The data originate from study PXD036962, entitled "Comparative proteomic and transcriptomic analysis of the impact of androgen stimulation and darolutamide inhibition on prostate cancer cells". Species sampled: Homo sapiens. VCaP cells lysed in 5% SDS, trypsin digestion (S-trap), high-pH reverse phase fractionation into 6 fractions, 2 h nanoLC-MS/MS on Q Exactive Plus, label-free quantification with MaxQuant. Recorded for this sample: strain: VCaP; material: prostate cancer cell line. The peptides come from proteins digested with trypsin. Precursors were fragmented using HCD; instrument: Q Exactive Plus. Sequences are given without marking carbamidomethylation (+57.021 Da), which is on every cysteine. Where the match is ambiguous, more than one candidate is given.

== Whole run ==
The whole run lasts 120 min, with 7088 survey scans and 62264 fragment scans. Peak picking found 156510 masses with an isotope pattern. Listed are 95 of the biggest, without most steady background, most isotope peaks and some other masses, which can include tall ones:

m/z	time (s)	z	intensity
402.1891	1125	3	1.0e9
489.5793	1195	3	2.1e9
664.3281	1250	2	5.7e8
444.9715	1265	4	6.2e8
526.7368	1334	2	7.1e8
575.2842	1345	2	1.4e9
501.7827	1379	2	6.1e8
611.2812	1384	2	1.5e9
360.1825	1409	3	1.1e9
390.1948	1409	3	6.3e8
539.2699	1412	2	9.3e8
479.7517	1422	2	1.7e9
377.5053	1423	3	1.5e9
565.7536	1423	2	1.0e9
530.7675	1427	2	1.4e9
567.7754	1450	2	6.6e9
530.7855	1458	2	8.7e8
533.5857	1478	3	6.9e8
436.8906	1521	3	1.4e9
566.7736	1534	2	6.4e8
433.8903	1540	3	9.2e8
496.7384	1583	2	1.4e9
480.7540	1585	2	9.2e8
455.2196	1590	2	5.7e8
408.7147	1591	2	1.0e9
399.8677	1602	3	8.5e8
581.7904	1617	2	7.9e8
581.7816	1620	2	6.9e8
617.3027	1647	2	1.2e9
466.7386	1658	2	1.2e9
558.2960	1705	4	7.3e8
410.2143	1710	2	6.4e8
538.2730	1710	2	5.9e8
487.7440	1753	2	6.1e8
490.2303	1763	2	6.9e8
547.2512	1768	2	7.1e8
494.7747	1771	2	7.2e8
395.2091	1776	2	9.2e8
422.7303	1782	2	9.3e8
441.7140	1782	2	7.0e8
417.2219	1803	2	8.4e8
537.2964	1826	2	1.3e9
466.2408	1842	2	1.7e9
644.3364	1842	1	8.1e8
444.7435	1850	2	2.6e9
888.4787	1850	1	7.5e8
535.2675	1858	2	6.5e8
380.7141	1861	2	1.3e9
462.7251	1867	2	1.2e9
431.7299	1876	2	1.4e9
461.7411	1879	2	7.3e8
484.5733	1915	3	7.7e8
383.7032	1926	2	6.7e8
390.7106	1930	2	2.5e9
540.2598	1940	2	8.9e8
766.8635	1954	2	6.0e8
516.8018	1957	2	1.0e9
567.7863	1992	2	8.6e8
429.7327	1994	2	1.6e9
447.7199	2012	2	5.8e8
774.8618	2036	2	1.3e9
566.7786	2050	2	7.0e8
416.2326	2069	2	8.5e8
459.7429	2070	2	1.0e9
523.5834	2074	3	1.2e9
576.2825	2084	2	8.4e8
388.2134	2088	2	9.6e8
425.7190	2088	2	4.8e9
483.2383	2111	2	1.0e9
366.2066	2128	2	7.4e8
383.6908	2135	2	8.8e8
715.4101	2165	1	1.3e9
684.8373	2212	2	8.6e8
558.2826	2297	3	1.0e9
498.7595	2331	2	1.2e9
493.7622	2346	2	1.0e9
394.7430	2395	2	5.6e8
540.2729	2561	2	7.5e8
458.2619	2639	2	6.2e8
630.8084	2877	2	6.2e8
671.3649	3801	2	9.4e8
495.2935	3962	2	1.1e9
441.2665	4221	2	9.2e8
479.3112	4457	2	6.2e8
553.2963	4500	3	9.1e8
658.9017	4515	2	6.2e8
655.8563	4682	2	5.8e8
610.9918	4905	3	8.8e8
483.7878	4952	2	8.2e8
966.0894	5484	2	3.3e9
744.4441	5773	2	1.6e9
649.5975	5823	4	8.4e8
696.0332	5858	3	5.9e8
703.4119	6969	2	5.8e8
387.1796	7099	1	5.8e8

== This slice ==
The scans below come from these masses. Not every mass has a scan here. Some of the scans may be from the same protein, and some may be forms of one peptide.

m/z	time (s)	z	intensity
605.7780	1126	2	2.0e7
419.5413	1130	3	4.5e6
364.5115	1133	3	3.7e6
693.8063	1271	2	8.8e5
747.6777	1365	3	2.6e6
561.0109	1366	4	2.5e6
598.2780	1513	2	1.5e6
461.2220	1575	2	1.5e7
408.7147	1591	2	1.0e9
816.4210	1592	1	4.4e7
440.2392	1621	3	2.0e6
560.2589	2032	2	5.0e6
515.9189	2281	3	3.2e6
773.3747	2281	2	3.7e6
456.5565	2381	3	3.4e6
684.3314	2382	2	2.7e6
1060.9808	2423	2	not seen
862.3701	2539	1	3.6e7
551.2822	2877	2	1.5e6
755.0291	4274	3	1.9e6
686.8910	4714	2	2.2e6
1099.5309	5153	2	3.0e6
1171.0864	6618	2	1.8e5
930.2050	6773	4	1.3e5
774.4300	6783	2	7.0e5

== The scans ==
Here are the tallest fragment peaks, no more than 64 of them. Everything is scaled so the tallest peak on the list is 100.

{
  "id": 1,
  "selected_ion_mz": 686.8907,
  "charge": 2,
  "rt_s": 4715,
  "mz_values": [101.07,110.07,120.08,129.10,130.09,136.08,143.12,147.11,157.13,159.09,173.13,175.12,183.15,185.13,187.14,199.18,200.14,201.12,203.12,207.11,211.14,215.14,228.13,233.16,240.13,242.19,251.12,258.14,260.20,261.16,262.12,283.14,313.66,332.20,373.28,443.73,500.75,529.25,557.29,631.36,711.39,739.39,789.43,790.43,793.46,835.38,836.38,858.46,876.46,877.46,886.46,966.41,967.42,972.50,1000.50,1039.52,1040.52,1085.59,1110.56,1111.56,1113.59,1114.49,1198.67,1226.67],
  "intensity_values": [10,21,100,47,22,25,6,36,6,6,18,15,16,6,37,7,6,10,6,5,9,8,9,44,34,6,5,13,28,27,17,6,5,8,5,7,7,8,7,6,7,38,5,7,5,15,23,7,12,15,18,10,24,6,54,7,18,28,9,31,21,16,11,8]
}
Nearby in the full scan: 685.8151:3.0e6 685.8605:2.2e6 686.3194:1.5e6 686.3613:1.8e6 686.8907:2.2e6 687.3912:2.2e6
Candidate: REWGPIFNILK
Reliability: very strong, 99%
Source protein: LINE-1 retrotransposable element ORF1 protein (L1RE1, Q9UN81)
Annotation: y1 at 147.11, y2 at 260.20, y3 at 373.28, b4 at 529.25, b5++ at 313.66, b6 at 739.39, b7 at 886.46, b7++ at 443.73, b8 at 1000.50, b8++ at 500.75, b9 at 1113.59, b9++ at 557.29, b10 at 1226.67, y1-H2O at 129.10, y1-NH3 at 130.09, y2-H2O at 242.19, a6 at 711.39, a7 at 858.46, a8 at 972.50, a9 at 1085.59, a10 at 1198.67, imm(F) at 120.08, imm(W) at 159.09

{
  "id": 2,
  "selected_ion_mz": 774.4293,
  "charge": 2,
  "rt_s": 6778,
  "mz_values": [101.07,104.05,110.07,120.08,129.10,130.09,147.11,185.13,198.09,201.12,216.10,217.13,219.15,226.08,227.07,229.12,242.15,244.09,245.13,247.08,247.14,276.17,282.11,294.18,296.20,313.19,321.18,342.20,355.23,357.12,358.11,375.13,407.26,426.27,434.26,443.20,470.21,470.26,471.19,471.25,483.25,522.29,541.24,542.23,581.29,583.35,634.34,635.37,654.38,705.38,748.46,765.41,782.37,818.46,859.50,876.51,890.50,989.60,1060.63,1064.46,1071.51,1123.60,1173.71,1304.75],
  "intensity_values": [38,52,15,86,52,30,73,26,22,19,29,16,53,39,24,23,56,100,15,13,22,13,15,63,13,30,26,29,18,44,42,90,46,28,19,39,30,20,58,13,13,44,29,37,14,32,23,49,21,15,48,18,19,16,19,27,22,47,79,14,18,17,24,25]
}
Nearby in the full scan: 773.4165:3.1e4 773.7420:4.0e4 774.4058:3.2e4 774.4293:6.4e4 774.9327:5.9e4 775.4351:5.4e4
Candidate: QDMLALQIIDLFK
Reliability: very strong, 99%
Source protein: Phosphatidylinositol 4-kinase alpha (PI4KA, P42356) (or a close relative)
Annotation: y1 at 147.11, y2 at 294.18, y3 at 407.26, y4 at 522.29, y5 at 635.37, y6 at 748.46, y7 at 876.51, y8 at 989.60, y9 at 1060.63, y10 at 1173.71, y11 at 1304.75, b2 at 244.09, b3 at 375.13, y1-H2O at 129.10, y1-NH3 at 130.09, y2-H2O at 276.17, y7-NH3 at 859.50, b2-H2O at 226.08, b2-NH3 at 227.07, b3-H2O at 357.12, b3-NH3 at 358.11, b4-H2O at 470.21, b4-NH3 at 471.19, b5-H2O at 541.24, b5-NH3 at 542.23, b7-H2O at 782.37, b10-H2O at 1123.60, a1 at 101.07, a2 at 216.10, precursor-H2O++ at 765.41, int. LA at 185.13, int. ID-CO at 201.12, int. ML-CO at 217.13, int. ID at 229.12, int. LQ at 242.15, int. ML at 245.13, int. DM at 247.08, int. ALQ at 313.19, int. IID at 342.20, int. LQI at 355.23, int. LALQ at 426.27, int. QIID at 470.26, imm(M) at 104.05, imm(F) at 120.08

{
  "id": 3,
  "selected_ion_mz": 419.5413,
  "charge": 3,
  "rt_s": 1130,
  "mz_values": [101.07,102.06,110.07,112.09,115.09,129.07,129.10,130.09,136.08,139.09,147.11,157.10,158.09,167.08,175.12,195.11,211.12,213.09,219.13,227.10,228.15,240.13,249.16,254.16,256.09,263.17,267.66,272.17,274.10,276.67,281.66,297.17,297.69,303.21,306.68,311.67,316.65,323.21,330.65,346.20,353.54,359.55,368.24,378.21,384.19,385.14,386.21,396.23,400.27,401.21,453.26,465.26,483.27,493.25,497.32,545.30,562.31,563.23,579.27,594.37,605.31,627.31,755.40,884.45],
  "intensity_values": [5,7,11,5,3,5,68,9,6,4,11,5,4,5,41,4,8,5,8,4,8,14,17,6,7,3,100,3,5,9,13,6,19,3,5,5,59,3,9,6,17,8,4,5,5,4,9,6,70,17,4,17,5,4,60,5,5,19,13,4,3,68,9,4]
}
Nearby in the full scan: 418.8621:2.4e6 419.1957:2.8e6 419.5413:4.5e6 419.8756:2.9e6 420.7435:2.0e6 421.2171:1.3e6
Candidate: VGDTEKPEPER
Reliability: very strong, 99%
Source protein: Splicing factor C9orf78 (C9orf78, Q9NZ63)
Annotation: y1 at 175.12, y3 at 401.21, y5 at 627.31, y6 at 755.40, y6++ at 378.21, y7 at 884.45, y8++ at 493.25, y10++ at 579.27, b2 at 157.10, y1-NH3 at 158.09, y3-NH3 at 384.19, b2-H2O at 139.09, a2 at 129.10, int. GDT-H2O at 256.09, int. GDT at 274.10, imm(E) at 102.06, imm(R-NH3) at 112.09

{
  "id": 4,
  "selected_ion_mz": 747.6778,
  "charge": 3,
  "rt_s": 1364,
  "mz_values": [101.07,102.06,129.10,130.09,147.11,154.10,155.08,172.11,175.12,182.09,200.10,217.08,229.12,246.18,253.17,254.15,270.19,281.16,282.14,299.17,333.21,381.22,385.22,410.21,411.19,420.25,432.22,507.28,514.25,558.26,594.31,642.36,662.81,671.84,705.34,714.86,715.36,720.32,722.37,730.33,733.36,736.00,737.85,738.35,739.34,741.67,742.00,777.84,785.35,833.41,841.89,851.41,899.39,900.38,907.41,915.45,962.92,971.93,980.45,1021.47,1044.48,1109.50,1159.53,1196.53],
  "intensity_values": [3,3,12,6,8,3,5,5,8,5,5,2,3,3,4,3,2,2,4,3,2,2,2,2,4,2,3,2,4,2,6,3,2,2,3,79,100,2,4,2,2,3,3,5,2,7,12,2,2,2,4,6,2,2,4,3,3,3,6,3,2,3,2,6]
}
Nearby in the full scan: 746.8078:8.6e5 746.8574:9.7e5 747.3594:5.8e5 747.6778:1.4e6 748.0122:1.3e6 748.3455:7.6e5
Candidate: QAVEMKN[Deamidated]DKSEEEQSSSSVK
Reliability: very strong, 98%
Source protein: Heterogeneous nuclear ribonucleoproteins C1/C2 (HNRNPC, P07910)
Annotation: y1 at 147.11, y2 at 246.18, y3 at 333.21, y4 at 420.25, y5 at 507.28, y6 at 594.31, y7 at 722.37, y8 at 851.41, y9 at 980.45, y10 at 1109.50, y11 at 1196.53, y12++ at 662.81, y13++ at 720.32, y14++ at 777.84, y15++ at 841.89, y16++ at 907.41, y17++ at 971.93, y18++ at 1021.47, b2 at 200.10, b3 at 299.17, y1-H2O at 129.10, y1-NH3 at 130.09, y7-NH3 at 705.34, y17-H2O++ at 962.92, b2-H2O at 182.09, b3-H2O at 281.16, b3-NH3 at 282.14, b4-H2O at 410.21, b4-NH3 at 411.19, b7-NH3 at 785.35, b8-H2O at 899.39, b8-NH3 at 900.38, b10-NH3++ at 558.26, a1 at 101.07, a2 at 172.11, precursor-H2O+++ at 741.67, precursor-NH3+++ at 742.00, imm(E) at 102.06

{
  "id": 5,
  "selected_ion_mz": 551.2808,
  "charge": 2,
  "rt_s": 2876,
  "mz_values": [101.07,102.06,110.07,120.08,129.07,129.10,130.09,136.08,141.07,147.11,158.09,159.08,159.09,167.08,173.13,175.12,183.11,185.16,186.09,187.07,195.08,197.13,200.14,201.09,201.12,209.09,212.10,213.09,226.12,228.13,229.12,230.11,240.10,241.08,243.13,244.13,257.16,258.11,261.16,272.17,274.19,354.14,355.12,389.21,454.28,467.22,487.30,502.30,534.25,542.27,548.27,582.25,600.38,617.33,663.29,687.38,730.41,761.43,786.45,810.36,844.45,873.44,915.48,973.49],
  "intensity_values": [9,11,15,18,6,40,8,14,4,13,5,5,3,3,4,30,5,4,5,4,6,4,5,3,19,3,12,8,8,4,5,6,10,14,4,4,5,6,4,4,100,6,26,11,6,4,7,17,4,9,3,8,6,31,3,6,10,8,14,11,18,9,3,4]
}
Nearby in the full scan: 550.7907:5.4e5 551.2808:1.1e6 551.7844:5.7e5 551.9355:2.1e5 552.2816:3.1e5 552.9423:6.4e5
Candidate: QENLDIDVR
Reliability: very strong, 99%
Source protein: N6-Methyl-AMP deaminase (MAPDA, Q6DHV7)
Annotation: y1 at 175.12, y2 at 274.19, y3 at 389.21, y4 at 502.30, y5 at 617.33, y6 at 730.41, y7 at 844.45, y8 at 973.49, b2 at 258.11, y1-NH3 at 158.09, y2-NH3 at 257.16, b2-H2O at 240.10, b2-NH3 at 241.08, b3-H2O at 354.14, b3-NH3 at 355.12, b4-H2O at 467.22, b5-H2O at 582.25, b7-H2O at 810.36, a1 at 101.07, a2 at 230.11, precursor-H2O++ at 542.27, int. NL-CO at 200.14, int. LD-CO at 201.12, int. NL at 228.13, int. LD at 229.12, imm(E) at 102.06
Probable second peptide in the scan: GGAEGELQALR (2+, m/z 550.79): b3 at 186.09, y4 at 487.30, y5 at 600.38, y7 at 786.45

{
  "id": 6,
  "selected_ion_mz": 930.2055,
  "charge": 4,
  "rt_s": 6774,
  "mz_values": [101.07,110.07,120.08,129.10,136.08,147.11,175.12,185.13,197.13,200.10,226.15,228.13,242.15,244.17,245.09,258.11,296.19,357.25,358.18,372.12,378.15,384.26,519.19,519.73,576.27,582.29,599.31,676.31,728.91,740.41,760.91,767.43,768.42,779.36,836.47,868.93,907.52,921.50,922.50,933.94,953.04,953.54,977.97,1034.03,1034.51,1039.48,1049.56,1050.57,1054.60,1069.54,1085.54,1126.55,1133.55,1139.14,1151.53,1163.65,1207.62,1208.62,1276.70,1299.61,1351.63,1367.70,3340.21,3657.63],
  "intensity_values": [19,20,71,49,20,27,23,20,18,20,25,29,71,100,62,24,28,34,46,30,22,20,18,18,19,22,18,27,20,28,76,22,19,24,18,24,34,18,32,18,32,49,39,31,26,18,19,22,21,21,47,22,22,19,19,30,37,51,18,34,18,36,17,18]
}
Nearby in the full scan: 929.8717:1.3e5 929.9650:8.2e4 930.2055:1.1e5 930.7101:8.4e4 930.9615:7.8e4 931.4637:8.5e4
Candidate: GM[Oxidation]GTVTFEQAIEAVQAISMFN[Deamidated]GQFLFDRPMHVK selected as M+1
Reliability: weak, 55%
Next best: something else [weak, 45%]
Source protein: Myelin expression factor 2 (MYEF2, Q9P2K5), if the peptide is right
Annotation: y1 at 147.11, y6 at 767.43, y14++ at 868.93, y16++ at 977.97, y17++ at 1034.51, b11 at 1151.53, b13 at 1351.63, y1-H2O at 129.10, b11-H2O at 1133.55, imm(Q) at 101.07, imm(H) at 110.07, imm(F) at 120.08

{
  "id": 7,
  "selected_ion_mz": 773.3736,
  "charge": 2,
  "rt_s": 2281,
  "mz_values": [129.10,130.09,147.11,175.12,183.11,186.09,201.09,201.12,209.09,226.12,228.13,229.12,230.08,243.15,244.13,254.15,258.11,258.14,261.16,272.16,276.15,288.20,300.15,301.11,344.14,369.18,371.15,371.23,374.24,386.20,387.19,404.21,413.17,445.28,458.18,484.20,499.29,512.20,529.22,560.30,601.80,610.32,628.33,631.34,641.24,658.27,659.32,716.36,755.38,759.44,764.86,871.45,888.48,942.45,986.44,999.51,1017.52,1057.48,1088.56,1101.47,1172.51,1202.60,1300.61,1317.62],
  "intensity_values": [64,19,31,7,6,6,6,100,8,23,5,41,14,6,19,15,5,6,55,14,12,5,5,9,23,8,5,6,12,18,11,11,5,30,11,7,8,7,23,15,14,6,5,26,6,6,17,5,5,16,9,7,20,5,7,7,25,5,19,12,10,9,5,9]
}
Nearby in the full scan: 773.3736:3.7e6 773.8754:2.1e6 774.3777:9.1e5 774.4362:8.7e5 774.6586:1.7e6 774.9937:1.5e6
Candidate: DLDNAEEKADALNK
Reliability: very strong, 99%
Source protein: Rab GTPase-activating protein 1 (RABGAP1, Q9Y3P9)
Annotation: y1 at 147.11, y2 at 261.16, y3 at 374.24, y4 at 445.28, y5 at 560.30, y6 at 631.34, y7 at 759.44, y8 at 888.48, y9 at 1017.52, y10 at 1088.56, y11 at 1202.60, y11++ at 601.80, y12 at 1317.62, y12++ at 659.32, b2 at 229.12, b3 at 344.14, b4 at 458.18, b5 at 529.22, b6 at 658.27, b9 at 986.44, b10 at 1101.47, b11 at 1172.51, y1-H2O at 129.10, y1-NH3 at 130.09, y2-H2O at 243.15, y2-NH3 at 244.13, y8-NH3 at 871.45, y9-H2O at 999.51, y12-NH3 at 1300.61, b5-NH3 at 512.20, b6-NH3 at 641.24, a2 at 201.12, precursor-NH3++ at 764.86, int. NA at 186.09, int. AE at 201.09, int. LN at 228.13, int. DN at 230.08, int. ADA at 258.11, int. EK at 258.14, int. DAL at 300.15, int. DNA at 301.11, int. EEK-H2O at 369.18, int. KADA at 386.20, int. EEK at 387.19

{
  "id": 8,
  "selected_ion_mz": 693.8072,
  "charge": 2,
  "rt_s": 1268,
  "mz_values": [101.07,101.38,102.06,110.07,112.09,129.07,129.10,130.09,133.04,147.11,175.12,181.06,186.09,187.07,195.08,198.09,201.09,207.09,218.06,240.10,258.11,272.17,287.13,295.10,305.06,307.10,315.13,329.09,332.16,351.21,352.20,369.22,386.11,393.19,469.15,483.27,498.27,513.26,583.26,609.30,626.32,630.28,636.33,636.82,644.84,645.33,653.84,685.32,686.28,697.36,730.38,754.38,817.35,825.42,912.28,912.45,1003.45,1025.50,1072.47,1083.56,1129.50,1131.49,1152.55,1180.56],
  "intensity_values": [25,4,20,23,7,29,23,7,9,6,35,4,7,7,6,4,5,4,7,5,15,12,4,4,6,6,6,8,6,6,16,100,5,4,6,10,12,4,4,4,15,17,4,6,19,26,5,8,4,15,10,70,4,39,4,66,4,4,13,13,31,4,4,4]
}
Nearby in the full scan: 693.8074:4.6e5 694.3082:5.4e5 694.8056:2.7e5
Candidate: GAEGCSAGAQEPPR
Reliability: very strong, 99%
Source protein: Protein Shroom2 (SHROOM2, Q13796)
Annotation: y1 at 175.12, y2 at 272.17, y3 at 369.22, y4 at 498.27, y5 at 626.32, y6 at 697.36, y7 at 754.38, y8 at 825.42, y9 at 912.45, y10 at 1072.47, y11 at 1129.50, b2 at 129.07, b3 at 258.11, b4 at 315.13, y3-H2O at 351.21, y3-NH3 at 352.20, y5-NH3 at 609.30, b3-H2O at 240.10, a2 at 101.07, a4 at 287.13, int. EG at 187.07, int. AE at 201.09, int. GC at 218.06, imm(E) at 102.06, imm(R-NH3) at 112.09, imm(C(cam)) at 133.04

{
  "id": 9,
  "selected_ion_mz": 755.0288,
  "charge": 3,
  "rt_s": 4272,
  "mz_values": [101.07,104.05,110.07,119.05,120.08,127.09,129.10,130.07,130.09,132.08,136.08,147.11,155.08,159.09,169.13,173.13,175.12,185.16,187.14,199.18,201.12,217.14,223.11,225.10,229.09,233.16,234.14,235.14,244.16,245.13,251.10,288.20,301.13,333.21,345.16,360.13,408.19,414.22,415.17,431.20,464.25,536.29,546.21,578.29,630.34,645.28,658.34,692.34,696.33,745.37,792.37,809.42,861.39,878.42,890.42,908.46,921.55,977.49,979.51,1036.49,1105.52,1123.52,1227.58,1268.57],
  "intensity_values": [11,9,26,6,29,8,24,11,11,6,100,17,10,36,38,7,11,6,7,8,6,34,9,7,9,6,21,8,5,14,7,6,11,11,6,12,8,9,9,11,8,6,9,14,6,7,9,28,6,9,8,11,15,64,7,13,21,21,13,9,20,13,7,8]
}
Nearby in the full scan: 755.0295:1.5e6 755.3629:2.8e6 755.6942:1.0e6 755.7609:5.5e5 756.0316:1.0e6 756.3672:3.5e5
Candidate: LMYIHSYQSYVWNNMVSK
Reliability: very strong, 99%
Source protein: Pseudouridylate synthase 7 homolog (PUS7, Q96PZ0)
Annotation: y1 at 147.11, y2 at 234.14, y3 at 333.21, y4 at 464.25, y5 at 578.29, y6 at 692.34, y7 at 878.42, y8 at 977.49, y10 at 1227.58, b2 at 245.13, b3 at 408.19, b6 at 745.37, b8 at 1036.49, b9 at 1123.52, y1-H2O at 129.10, y1-NH3 at 130.09, y7-NH3 at 861.39, y7-NH3++ at 431.20, b7-H2O at 890.42, b9-H2O at 1105.52, b10-H2O at 1268.57, a2 at 217.14, int. SY-CO at 223.11, int. HS at 225.10, int. NN at 229.09, int. SY at 251.10, int. WN at 301.13, int. NMV at 345.16, int. NNM at 360.13, int. YIH at 414.22, int. WNN at 415.17, int. WNNM at 546.21, imm(Q) at 101.07, imm(M) at 104.05, imm(H) at 110.07, imm(Y) at 136.08, imm(W) at 159.09

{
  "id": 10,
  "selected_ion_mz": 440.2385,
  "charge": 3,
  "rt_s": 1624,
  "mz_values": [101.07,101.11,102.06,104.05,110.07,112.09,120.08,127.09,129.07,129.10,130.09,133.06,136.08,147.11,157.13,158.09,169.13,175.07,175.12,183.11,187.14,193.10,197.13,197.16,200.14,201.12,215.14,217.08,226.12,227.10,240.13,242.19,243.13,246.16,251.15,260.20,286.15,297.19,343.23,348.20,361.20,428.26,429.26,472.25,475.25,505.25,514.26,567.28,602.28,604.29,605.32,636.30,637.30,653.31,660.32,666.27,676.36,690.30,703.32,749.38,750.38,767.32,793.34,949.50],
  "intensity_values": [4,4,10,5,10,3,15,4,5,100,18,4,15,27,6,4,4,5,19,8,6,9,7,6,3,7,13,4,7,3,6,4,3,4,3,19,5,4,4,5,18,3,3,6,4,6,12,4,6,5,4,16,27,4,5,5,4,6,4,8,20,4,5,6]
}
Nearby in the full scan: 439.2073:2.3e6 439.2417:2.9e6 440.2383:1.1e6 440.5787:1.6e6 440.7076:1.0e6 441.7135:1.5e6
Candidate: RELDKAESEIK selected as M+1
Reliability: very strong, 99%
Source protein: Rab GTPase-activating protein 1 (RABGAP1, Q9Y3P9)
Annotation: y1 at 147.11, y2 at 260.20, y5 at 605.32, y6 at 676.36, b2 at 286.15, b4 at 514.26, y1-H2O at 129.10, y1-NH3 at 130.09, y2-H2O at 242.19, b6-H2O++ at 348.20, imm(K) at 101.11, imm(E) at 102.06, imm(R-NH3) at 112.09

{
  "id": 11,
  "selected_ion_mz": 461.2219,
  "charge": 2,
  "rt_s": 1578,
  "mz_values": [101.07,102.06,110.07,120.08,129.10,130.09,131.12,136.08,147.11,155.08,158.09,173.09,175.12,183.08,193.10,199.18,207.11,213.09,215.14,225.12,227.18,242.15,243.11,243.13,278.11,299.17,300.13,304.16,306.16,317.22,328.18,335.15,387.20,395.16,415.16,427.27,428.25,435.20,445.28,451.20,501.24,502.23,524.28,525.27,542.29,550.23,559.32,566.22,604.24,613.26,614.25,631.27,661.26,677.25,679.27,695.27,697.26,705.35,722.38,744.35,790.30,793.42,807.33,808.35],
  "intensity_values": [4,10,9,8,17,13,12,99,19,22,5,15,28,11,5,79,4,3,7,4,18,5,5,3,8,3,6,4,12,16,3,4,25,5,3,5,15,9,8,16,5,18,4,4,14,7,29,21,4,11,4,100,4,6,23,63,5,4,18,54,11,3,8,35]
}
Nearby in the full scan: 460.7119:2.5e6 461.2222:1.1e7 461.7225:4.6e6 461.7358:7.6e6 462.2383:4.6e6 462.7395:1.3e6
Candidate: ILEDM[Oxidation]ER
Reliability: very strong, 99%
Source protein: UDP-N-acetylhexosamine pyrophosphorylase-like protein 1 (UAP1L1, Q3KQV9)
Annotation: y1 at 175.12, y2 at 304.16, y3 at 451.20, y4 at 566.22, y5 at 695.27, y6 at 808.35, b2 at 227.18, y1-NH3 at 158.09, y3-CH4SO at 387.20, y4-CH4SO at 502.23, y5-CH4SO at 631.27, y5-H2O at 677.25, y6-CH4SO at 744.35, a2 at 199.18, imm(E) at 102.06

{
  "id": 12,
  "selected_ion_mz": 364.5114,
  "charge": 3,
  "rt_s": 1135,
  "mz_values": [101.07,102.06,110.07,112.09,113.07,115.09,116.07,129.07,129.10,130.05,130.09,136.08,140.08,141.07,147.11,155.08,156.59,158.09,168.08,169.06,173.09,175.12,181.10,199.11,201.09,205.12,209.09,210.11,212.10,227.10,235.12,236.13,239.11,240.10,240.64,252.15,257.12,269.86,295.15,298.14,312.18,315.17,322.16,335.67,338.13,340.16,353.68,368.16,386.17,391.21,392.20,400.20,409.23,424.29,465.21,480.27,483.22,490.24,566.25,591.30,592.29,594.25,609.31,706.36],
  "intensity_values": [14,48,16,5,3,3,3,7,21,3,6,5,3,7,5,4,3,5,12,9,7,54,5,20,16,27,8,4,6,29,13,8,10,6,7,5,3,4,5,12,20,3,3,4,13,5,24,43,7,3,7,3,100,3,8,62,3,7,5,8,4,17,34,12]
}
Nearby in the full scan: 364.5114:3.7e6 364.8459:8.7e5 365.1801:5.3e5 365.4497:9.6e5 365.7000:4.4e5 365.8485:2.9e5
Candidate: QGAEPEAPHR
Reliability: very strong, 99%
Source protein: Protein Shroom2 (SHROOM2, Q13796)
Annotation: y1 at 175.12, y2 at 312.18, y2++ at 156.59, y3 at 409.23, y3++ at 205.12, y4 at 480.27, y4++ at 240.64, y5 at 609.31, y6 at 706.36, y6++ at 353.68, b3 at 257.12, b4 at 386.17, b5 at 483.22, y2-NH3 at 295.15, y3-NH3 at 392.20, y5-H2O at 591.30, b2-H2O at 168.08, b2-NH3 at 169.06, b3-H2O at 239.11, b3-NH3 at 240.10, b4-H2O at 368.16, b5-H2O at 465.21, b6-H2O at 594.25, a1 at 101.07, a2 at 158.09, int. GA at 129.07, int. AE-CO at 173.09, int. EP-CO at 199.11, int. AE at 201.09, int. EP-H2O at 209.09, int. EP at 227.10, int. PH at 235.12, int. AEP at 298.14, imm(E) at 102.06, imm(H) at 110.07, imm(R-NH3) at 112.09

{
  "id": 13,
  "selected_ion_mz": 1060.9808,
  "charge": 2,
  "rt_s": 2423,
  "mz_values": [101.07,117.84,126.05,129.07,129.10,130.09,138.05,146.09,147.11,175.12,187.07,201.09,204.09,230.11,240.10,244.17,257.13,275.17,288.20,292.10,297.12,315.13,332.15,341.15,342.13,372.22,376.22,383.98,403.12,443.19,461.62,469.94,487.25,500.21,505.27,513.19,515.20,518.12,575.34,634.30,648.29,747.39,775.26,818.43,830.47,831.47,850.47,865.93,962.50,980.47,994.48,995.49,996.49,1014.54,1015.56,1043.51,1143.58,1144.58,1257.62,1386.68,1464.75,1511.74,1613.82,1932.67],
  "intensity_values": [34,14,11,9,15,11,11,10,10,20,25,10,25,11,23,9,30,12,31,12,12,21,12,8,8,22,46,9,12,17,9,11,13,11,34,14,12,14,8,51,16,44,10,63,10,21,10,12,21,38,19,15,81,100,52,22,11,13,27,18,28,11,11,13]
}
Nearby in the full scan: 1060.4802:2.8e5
Candidate: GEQQGSM[Oxidation]ENEPVALEETQK selected as M+1
Reliability: very strong, 99%
Source protein: Fatty acid 2-hydroxylase (FA2H, Q7L5A8)
Annotation: y1 at 147.11, y2 at 275.17, y3 at 376.22, y4 at 505.27, y5 at 634.30, y6 at 747.39, y7 at 818.43, y9 at 1014.54, y10 at 1143.58, y11 at 1257.62, y12 at 1386.68, b2 at 187.07, b3 at 315.13, b4 at 443.19, b5 at 500.21, y1-H2O at 129.10, y1-NH3 at 130.09, y4-H2O at 487.25, b3-H2O at 297.12, int. NEP at 341.15, imm(Q) at 101.07, y10 13C at 1144.58

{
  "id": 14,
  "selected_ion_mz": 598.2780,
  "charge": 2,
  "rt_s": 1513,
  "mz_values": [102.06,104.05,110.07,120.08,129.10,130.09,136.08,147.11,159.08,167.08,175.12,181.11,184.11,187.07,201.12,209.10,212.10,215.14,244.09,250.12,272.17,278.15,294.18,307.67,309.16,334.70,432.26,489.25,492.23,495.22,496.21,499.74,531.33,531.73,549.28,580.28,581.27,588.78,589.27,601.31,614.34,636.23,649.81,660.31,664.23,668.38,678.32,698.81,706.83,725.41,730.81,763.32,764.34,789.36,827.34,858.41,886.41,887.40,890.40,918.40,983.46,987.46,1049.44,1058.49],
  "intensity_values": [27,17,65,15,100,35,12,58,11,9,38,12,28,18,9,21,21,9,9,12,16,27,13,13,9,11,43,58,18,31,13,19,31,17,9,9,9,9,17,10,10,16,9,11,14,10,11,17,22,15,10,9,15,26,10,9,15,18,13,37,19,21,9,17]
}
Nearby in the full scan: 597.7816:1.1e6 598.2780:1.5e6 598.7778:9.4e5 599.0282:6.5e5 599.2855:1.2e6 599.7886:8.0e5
Candidate: NPPPNADPNMK selected as M+1
Reliability: strong, 85%
Next best: N[Deamidated]PPPNADPNMK [very weak, 5%]
A deamidated peptide is hard to tell from a heavier isotope of the unmodified one.
Source protein: Far upstream element-binding protein 1 (FUBP1, Q96AE4)
Annotation (first sequence): y1 at 147.11, y2 at 278.15, y4 at 489.25, y7 at 789.36, y8 at 886.41, y9 at 983.46, y9++ at 492.23, b2 at 212.10, b3 at 309.16, y1-H2O at 129.10, y1-NH3 at 130.09, a2 at 184.11, precursor-H2O++ at 588.78, int. PPNAD at 495.22, imm(M) at 104.05, precursor-H2O++ 13C at 589.27

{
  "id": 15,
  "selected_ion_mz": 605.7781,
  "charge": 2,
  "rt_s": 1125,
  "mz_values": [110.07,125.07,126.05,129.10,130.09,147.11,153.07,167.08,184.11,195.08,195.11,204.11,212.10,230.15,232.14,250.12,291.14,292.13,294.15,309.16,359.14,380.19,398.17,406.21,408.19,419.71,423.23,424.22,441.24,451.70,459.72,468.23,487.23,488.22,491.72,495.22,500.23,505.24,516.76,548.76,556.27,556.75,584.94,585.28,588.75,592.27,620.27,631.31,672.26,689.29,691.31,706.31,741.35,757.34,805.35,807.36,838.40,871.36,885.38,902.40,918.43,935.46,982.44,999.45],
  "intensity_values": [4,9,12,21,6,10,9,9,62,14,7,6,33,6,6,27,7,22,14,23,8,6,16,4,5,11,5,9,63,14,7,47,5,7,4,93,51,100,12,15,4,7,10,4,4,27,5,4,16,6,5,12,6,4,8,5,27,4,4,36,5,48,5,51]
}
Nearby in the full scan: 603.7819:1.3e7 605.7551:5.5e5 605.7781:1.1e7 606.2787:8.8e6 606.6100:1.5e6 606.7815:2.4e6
Candidate: NPPPNADPNM[Oxidation]K
Reliability: very strong, 99%
Source protein: Far upstream element-binding protein 1 (FUBP1, Q96AE4)
Annotation: y1 at 147.11, y2 at 294.15, y3 at 408.19, y4 at 505.24, y5 at 620.27, y6 at 691.31, y7 at 805.35, y8 at 902.40, y8++ at 451.70, y9 at 999.45, y9++ at 500.23, y10++ at 548.76, b2 at 212.10, b3 at 309.16, b4 at 406.21, b7 at 706.31, y1-H2O at 129.10, y1-NH3 at 130.09, y2-CH4SO at 230.15, y4-CH4SO at 441.24, y4-H2O at 487.23, y4-NH3 at 488.22, y5-CH4SO at 556.27, y7-CH4SO at 741.35, y8-CH4SO at 838.40, y8-NH3 at 885.38, y8-CH4SO++ at 419.71, y9-CH4SO at 935.46, y9-NH3 at 982.44, y9-CH4SO++ at 468.23, y9-NH3++ at 491.72, y10-CH4SO++ at 516.76, b2-NH3 at 195.08, b3-H2O at 291.14, b3-NH3 at 292.13, b7-NH3 at 689.29, a2 at 184.11, int. PP at 195.11, int. PNM[Oxidation] at 359.14, int. PPNA at 380.19, int. PNAD at 398.17, int. PPNAD at 495.22, int. PPPNAD at 592.27

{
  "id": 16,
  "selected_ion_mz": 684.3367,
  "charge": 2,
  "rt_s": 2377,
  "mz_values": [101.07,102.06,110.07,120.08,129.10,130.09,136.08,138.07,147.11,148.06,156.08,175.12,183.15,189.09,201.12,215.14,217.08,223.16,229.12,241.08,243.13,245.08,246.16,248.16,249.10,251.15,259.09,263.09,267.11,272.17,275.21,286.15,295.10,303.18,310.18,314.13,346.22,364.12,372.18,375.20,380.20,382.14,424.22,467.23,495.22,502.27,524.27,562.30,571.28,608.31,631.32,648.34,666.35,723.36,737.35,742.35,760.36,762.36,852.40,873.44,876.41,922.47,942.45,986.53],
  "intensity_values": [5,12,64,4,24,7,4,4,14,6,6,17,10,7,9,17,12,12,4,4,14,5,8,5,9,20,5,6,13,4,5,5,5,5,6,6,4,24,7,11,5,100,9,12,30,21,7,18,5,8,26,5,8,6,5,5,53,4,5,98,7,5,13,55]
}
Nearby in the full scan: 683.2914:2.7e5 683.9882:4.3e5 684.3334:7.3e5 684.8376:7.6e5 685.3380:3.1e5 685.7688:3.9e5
Candidate: DEHLLEEAQQR
Reliability: strong, 90%
Source protein: Protein Shroom2 (SHROOM2, Q13796)
Annotation: y1 at 175.12, y2 at 303.18, y4 at 502.27, y5 at 631.32, y6 at 760.36, y7 at 873.44, y8 at 986.53, y9++ at 562.30, b2 at 245.08, b3 at 382.14, b4 at 495.22, b5 at 608.31, b6 at 737.35, y2-NH3 at 286.15, y6-H2O at 742.35, b3-H2O at 364.12, a2 at 217.08, a4 at 467.23, int. LE-CO at 215.14, int. HL-CO at 223.16, int. EE-H2O at 241.08, int. LE at 243.13, int. EH-H2O at 249.10, int. HL at 251.15, int. EE at 259.09, int. EH at 267.11, int. LEE at 372.18, int. EHL at 380.20, imm(Q) at 101.07, imm(E) at 102.06, imm(H) at 110.07

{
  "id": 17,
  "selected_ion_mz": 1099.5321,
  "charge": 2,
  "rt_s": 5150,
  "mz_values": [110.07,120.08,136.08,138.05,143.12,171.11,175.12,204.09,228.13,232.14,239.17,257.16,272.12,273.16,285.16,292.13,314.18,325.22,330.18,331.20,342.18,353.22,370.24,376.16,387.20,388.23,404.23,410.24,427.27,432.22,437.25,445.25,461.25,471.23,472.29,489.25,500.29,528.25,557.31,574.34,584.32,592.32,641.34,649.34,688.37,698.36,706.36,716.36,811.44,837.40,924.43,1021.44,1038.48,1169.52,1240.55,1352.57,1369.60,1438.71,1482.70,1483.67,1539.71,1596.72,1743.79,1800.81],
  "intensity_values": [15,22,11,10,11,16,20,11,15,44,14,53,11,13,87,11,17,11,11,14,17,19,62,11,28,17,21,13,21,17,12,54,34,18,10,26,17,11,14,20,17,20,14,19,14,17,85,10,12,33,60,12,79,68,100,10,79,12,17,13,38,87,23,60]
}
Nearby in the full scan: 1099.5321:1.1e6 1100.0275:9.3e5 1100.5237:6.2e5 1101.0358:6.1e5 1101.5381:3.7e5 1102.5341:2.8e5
Candidate: IGGGIGFGGLEAMNSMGGFGGVGR
Reliability: very strong, 99%
Source protein: Myelin expression factor 2 (MYEF2, Q9P2K5)
Annotation: y1 at 175.12, y2 at 232.14, y4 at 388.23, y5 at 445.25, y6 at 592.32, y7 at 649.34, y8 at 706.36, y9 at 837.40, y10 at 924.43, y11 at 1038.48, y12 at 1169.52, y13 at 1240.55, y14 at 1369.60, y16 at 1539.71, y17 at 1596.72, y18 at 1743.79, y19 at 1800.81, b2 at 171.11, b3 at 228.13, b4 at 285.16, b9 at 716.36, y3-NH3 at 314.18, y14-NH3 at 1352.57, b6-H2O at 437.25, b7-H2O at 584.32, b8-H2O at 641.34, b9-H2O at 698.36, b10-H2O at 811.44, a2 at 143.12, a4 at 257.16, imm(F) at 120.08

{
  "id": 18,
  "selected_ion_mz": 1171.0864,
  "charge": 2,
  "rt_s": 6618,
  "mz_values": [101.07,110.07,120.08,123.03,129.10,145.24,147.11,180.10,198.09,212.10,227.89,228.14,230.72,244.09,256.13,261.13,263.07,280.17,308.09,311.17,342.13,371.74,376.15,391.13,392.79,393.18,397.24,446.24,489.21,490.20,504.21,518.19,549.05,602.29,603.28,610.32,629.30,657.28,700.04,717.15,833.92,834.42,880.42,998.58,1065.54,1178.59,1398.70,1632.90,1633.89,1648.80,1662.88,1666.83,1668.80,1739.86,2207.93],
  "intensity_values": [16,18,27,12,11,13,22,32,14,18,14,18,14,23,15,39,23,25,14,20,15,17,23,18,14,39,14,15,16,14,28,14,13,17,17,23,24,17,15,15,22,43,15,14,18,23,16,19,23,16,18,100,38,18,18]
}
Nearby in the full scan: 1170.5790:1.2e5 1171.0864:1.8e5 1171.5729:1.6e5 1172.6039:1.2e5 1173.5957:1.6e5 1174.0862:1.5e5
Candidate: LM[Oxidation]DQVAPPMYIWEQLASGFK selected as M+1
Reliability: moderate, 75%
Next best: something else [very weak, 25%]
Source protein: Isoform 3 of CLIP-associating protein 2 (CLASP2, O75122-3), if the peptide is right
Annotation: y1 at 147.11, y9 at 1065.54, y14 at 1666.83, y14++ at 833.92, b2 at 261.13, b3 at 376.15, b4 at 504.21, b5 at 603.28, y1-H2O at 129.10, y14-H2O at 1648.80, b6-CH4SO at 610.32, b6-NH3 at 657.28, int. M[Oxidation]DQ at 391.13, int. PPMY at 489.21, int. M[Oxidation]DQV at 490.20, imm(Q) at 101.07, imm(F) at 120.08, y14++ 13C at 834.42

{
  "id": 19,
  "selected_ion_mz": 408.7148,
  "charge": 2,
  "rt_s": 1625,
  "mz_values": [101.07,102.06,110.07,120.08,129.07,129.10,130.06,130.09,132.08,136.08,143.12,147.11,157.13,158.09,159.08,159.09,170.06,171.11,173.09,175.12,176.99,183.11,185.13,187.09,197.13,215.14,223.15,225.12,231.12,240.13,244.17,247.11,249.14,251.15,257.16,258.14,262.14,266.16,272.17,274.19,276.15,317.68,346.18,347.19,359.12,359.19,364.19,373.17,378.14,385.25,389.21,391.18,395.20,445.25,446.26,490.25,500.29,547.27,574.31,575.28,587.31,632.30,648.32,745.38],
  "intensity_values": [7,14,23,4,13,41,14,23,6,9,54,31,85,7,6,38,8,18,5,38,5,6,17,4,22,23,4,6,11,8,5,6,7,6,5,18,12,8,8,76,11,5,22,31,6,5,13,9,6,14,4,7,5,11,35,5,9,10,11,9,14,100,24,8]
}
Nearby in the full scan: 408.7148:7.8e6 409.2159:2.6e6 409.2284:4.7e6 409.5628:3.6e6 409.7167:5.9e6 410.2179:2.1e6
Candidate: AGTSDLPR
Reliability: strong, 90%
Next best: ALGGEDVR [very weak, 5%]
Another sequence also explains some of the peaks.
Source protein: Protein Shroom2 (SHROOM2, Q13796)
Annotation (first sequence): y1 at 175.12, y2 at 272.17, y3 at 385.25, y4 at 500.29, y5 at 587.31, y7 at 745.38, b2 at 129.07, y1-NH3 at 158.09, y7-H2O++ at 364.19, a2 at 101.07

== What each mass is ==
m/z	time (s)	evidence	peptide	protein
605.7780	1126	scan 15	NPPPNADPNM[Oxidation]K	FUBP1
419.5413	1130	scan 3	VGDTEKPEPER	C9orf78
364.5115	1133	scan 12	QGAEPEAPHR	SHROOM2
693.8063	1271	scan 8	GAEGCSAGAQEPPR	SHROOM2
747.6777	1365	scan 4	QAVEMKN[Deamidated]DKSEEEQSSSSVK	HNRNPC
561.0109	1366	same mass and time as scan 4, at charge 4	QAVEMKN[Deamidated]DKSEEEQSSSSVK	HNRNPC
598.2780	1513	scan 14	NPPPNADPNMK selected as M+1	FUBP1
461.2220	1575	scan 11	ILEDM[Oxidation]ER	UAP1L1
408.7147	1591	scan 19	AGTSDLPR	SHROOM2
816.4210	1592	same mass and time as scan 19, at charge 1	AGTSDLPR	SHROOM2
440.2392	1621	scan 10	RELDKAESEIK selected as M+1	RABGAP1
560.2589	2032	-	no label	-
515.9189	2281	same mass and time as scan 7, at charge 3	DLDNAEEKADALNK	RABGAP1
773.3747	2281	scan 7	DLDNAEEKADALNK	RABGAP1
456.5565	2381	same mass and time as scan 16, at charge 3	DEHLLEEAQQR	SHROOM2
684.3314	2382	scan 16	DEHLLEEAQQR	SHROOM2
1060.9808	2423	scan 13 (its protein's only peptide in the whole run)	GEQQGSM[Oxidation]ENEPVALEETQK selected as M+1	FA2H (rests on one peptide)
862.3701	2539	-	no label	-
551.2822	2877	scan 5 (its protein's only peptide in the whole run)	QENLDIDVR	MAPDA (rests on one peptide)
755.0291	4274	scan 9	LMYIHSYQSYVWNNMVSK	PUS7
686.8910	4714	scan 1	REWGPIFNILK	L1RE1
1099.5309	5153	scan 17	IGGGIGFGGLEAMNSMGGFGGVGR	MYEF2
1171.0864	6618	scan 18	LM[Oxidation]DQVAPPMYIWEQLASGFK selected as M+1 (uncertain)	CLASP2, if the peptide is right
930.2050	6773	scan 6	GM[Oxidation]GTVTFEQAIEAVQAISMFN[Deamidated]GQFLFDRPMHVK selected as M+1 (uncertain)	MYEF2, if the peptide is right
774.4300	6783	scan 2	QDMLALQIIDLFK	PI4KA (or a close relative)

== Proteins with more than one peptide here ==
- Scans 7 and 10: 2 peptides of Rab GTPase-activating protein 1 (RABGAP1, Q9Y3P9). These scans cover residues 873-886 and 918-928 of its 1069 residues.
- Scans 8, 12, 16 and 19: 4 peptides of Protein Shroom2 (SHROOM2, Q13796). These scans cover residues 541-554, 861-868, 1266-1275 and 1354-1364 of its 1616 residues.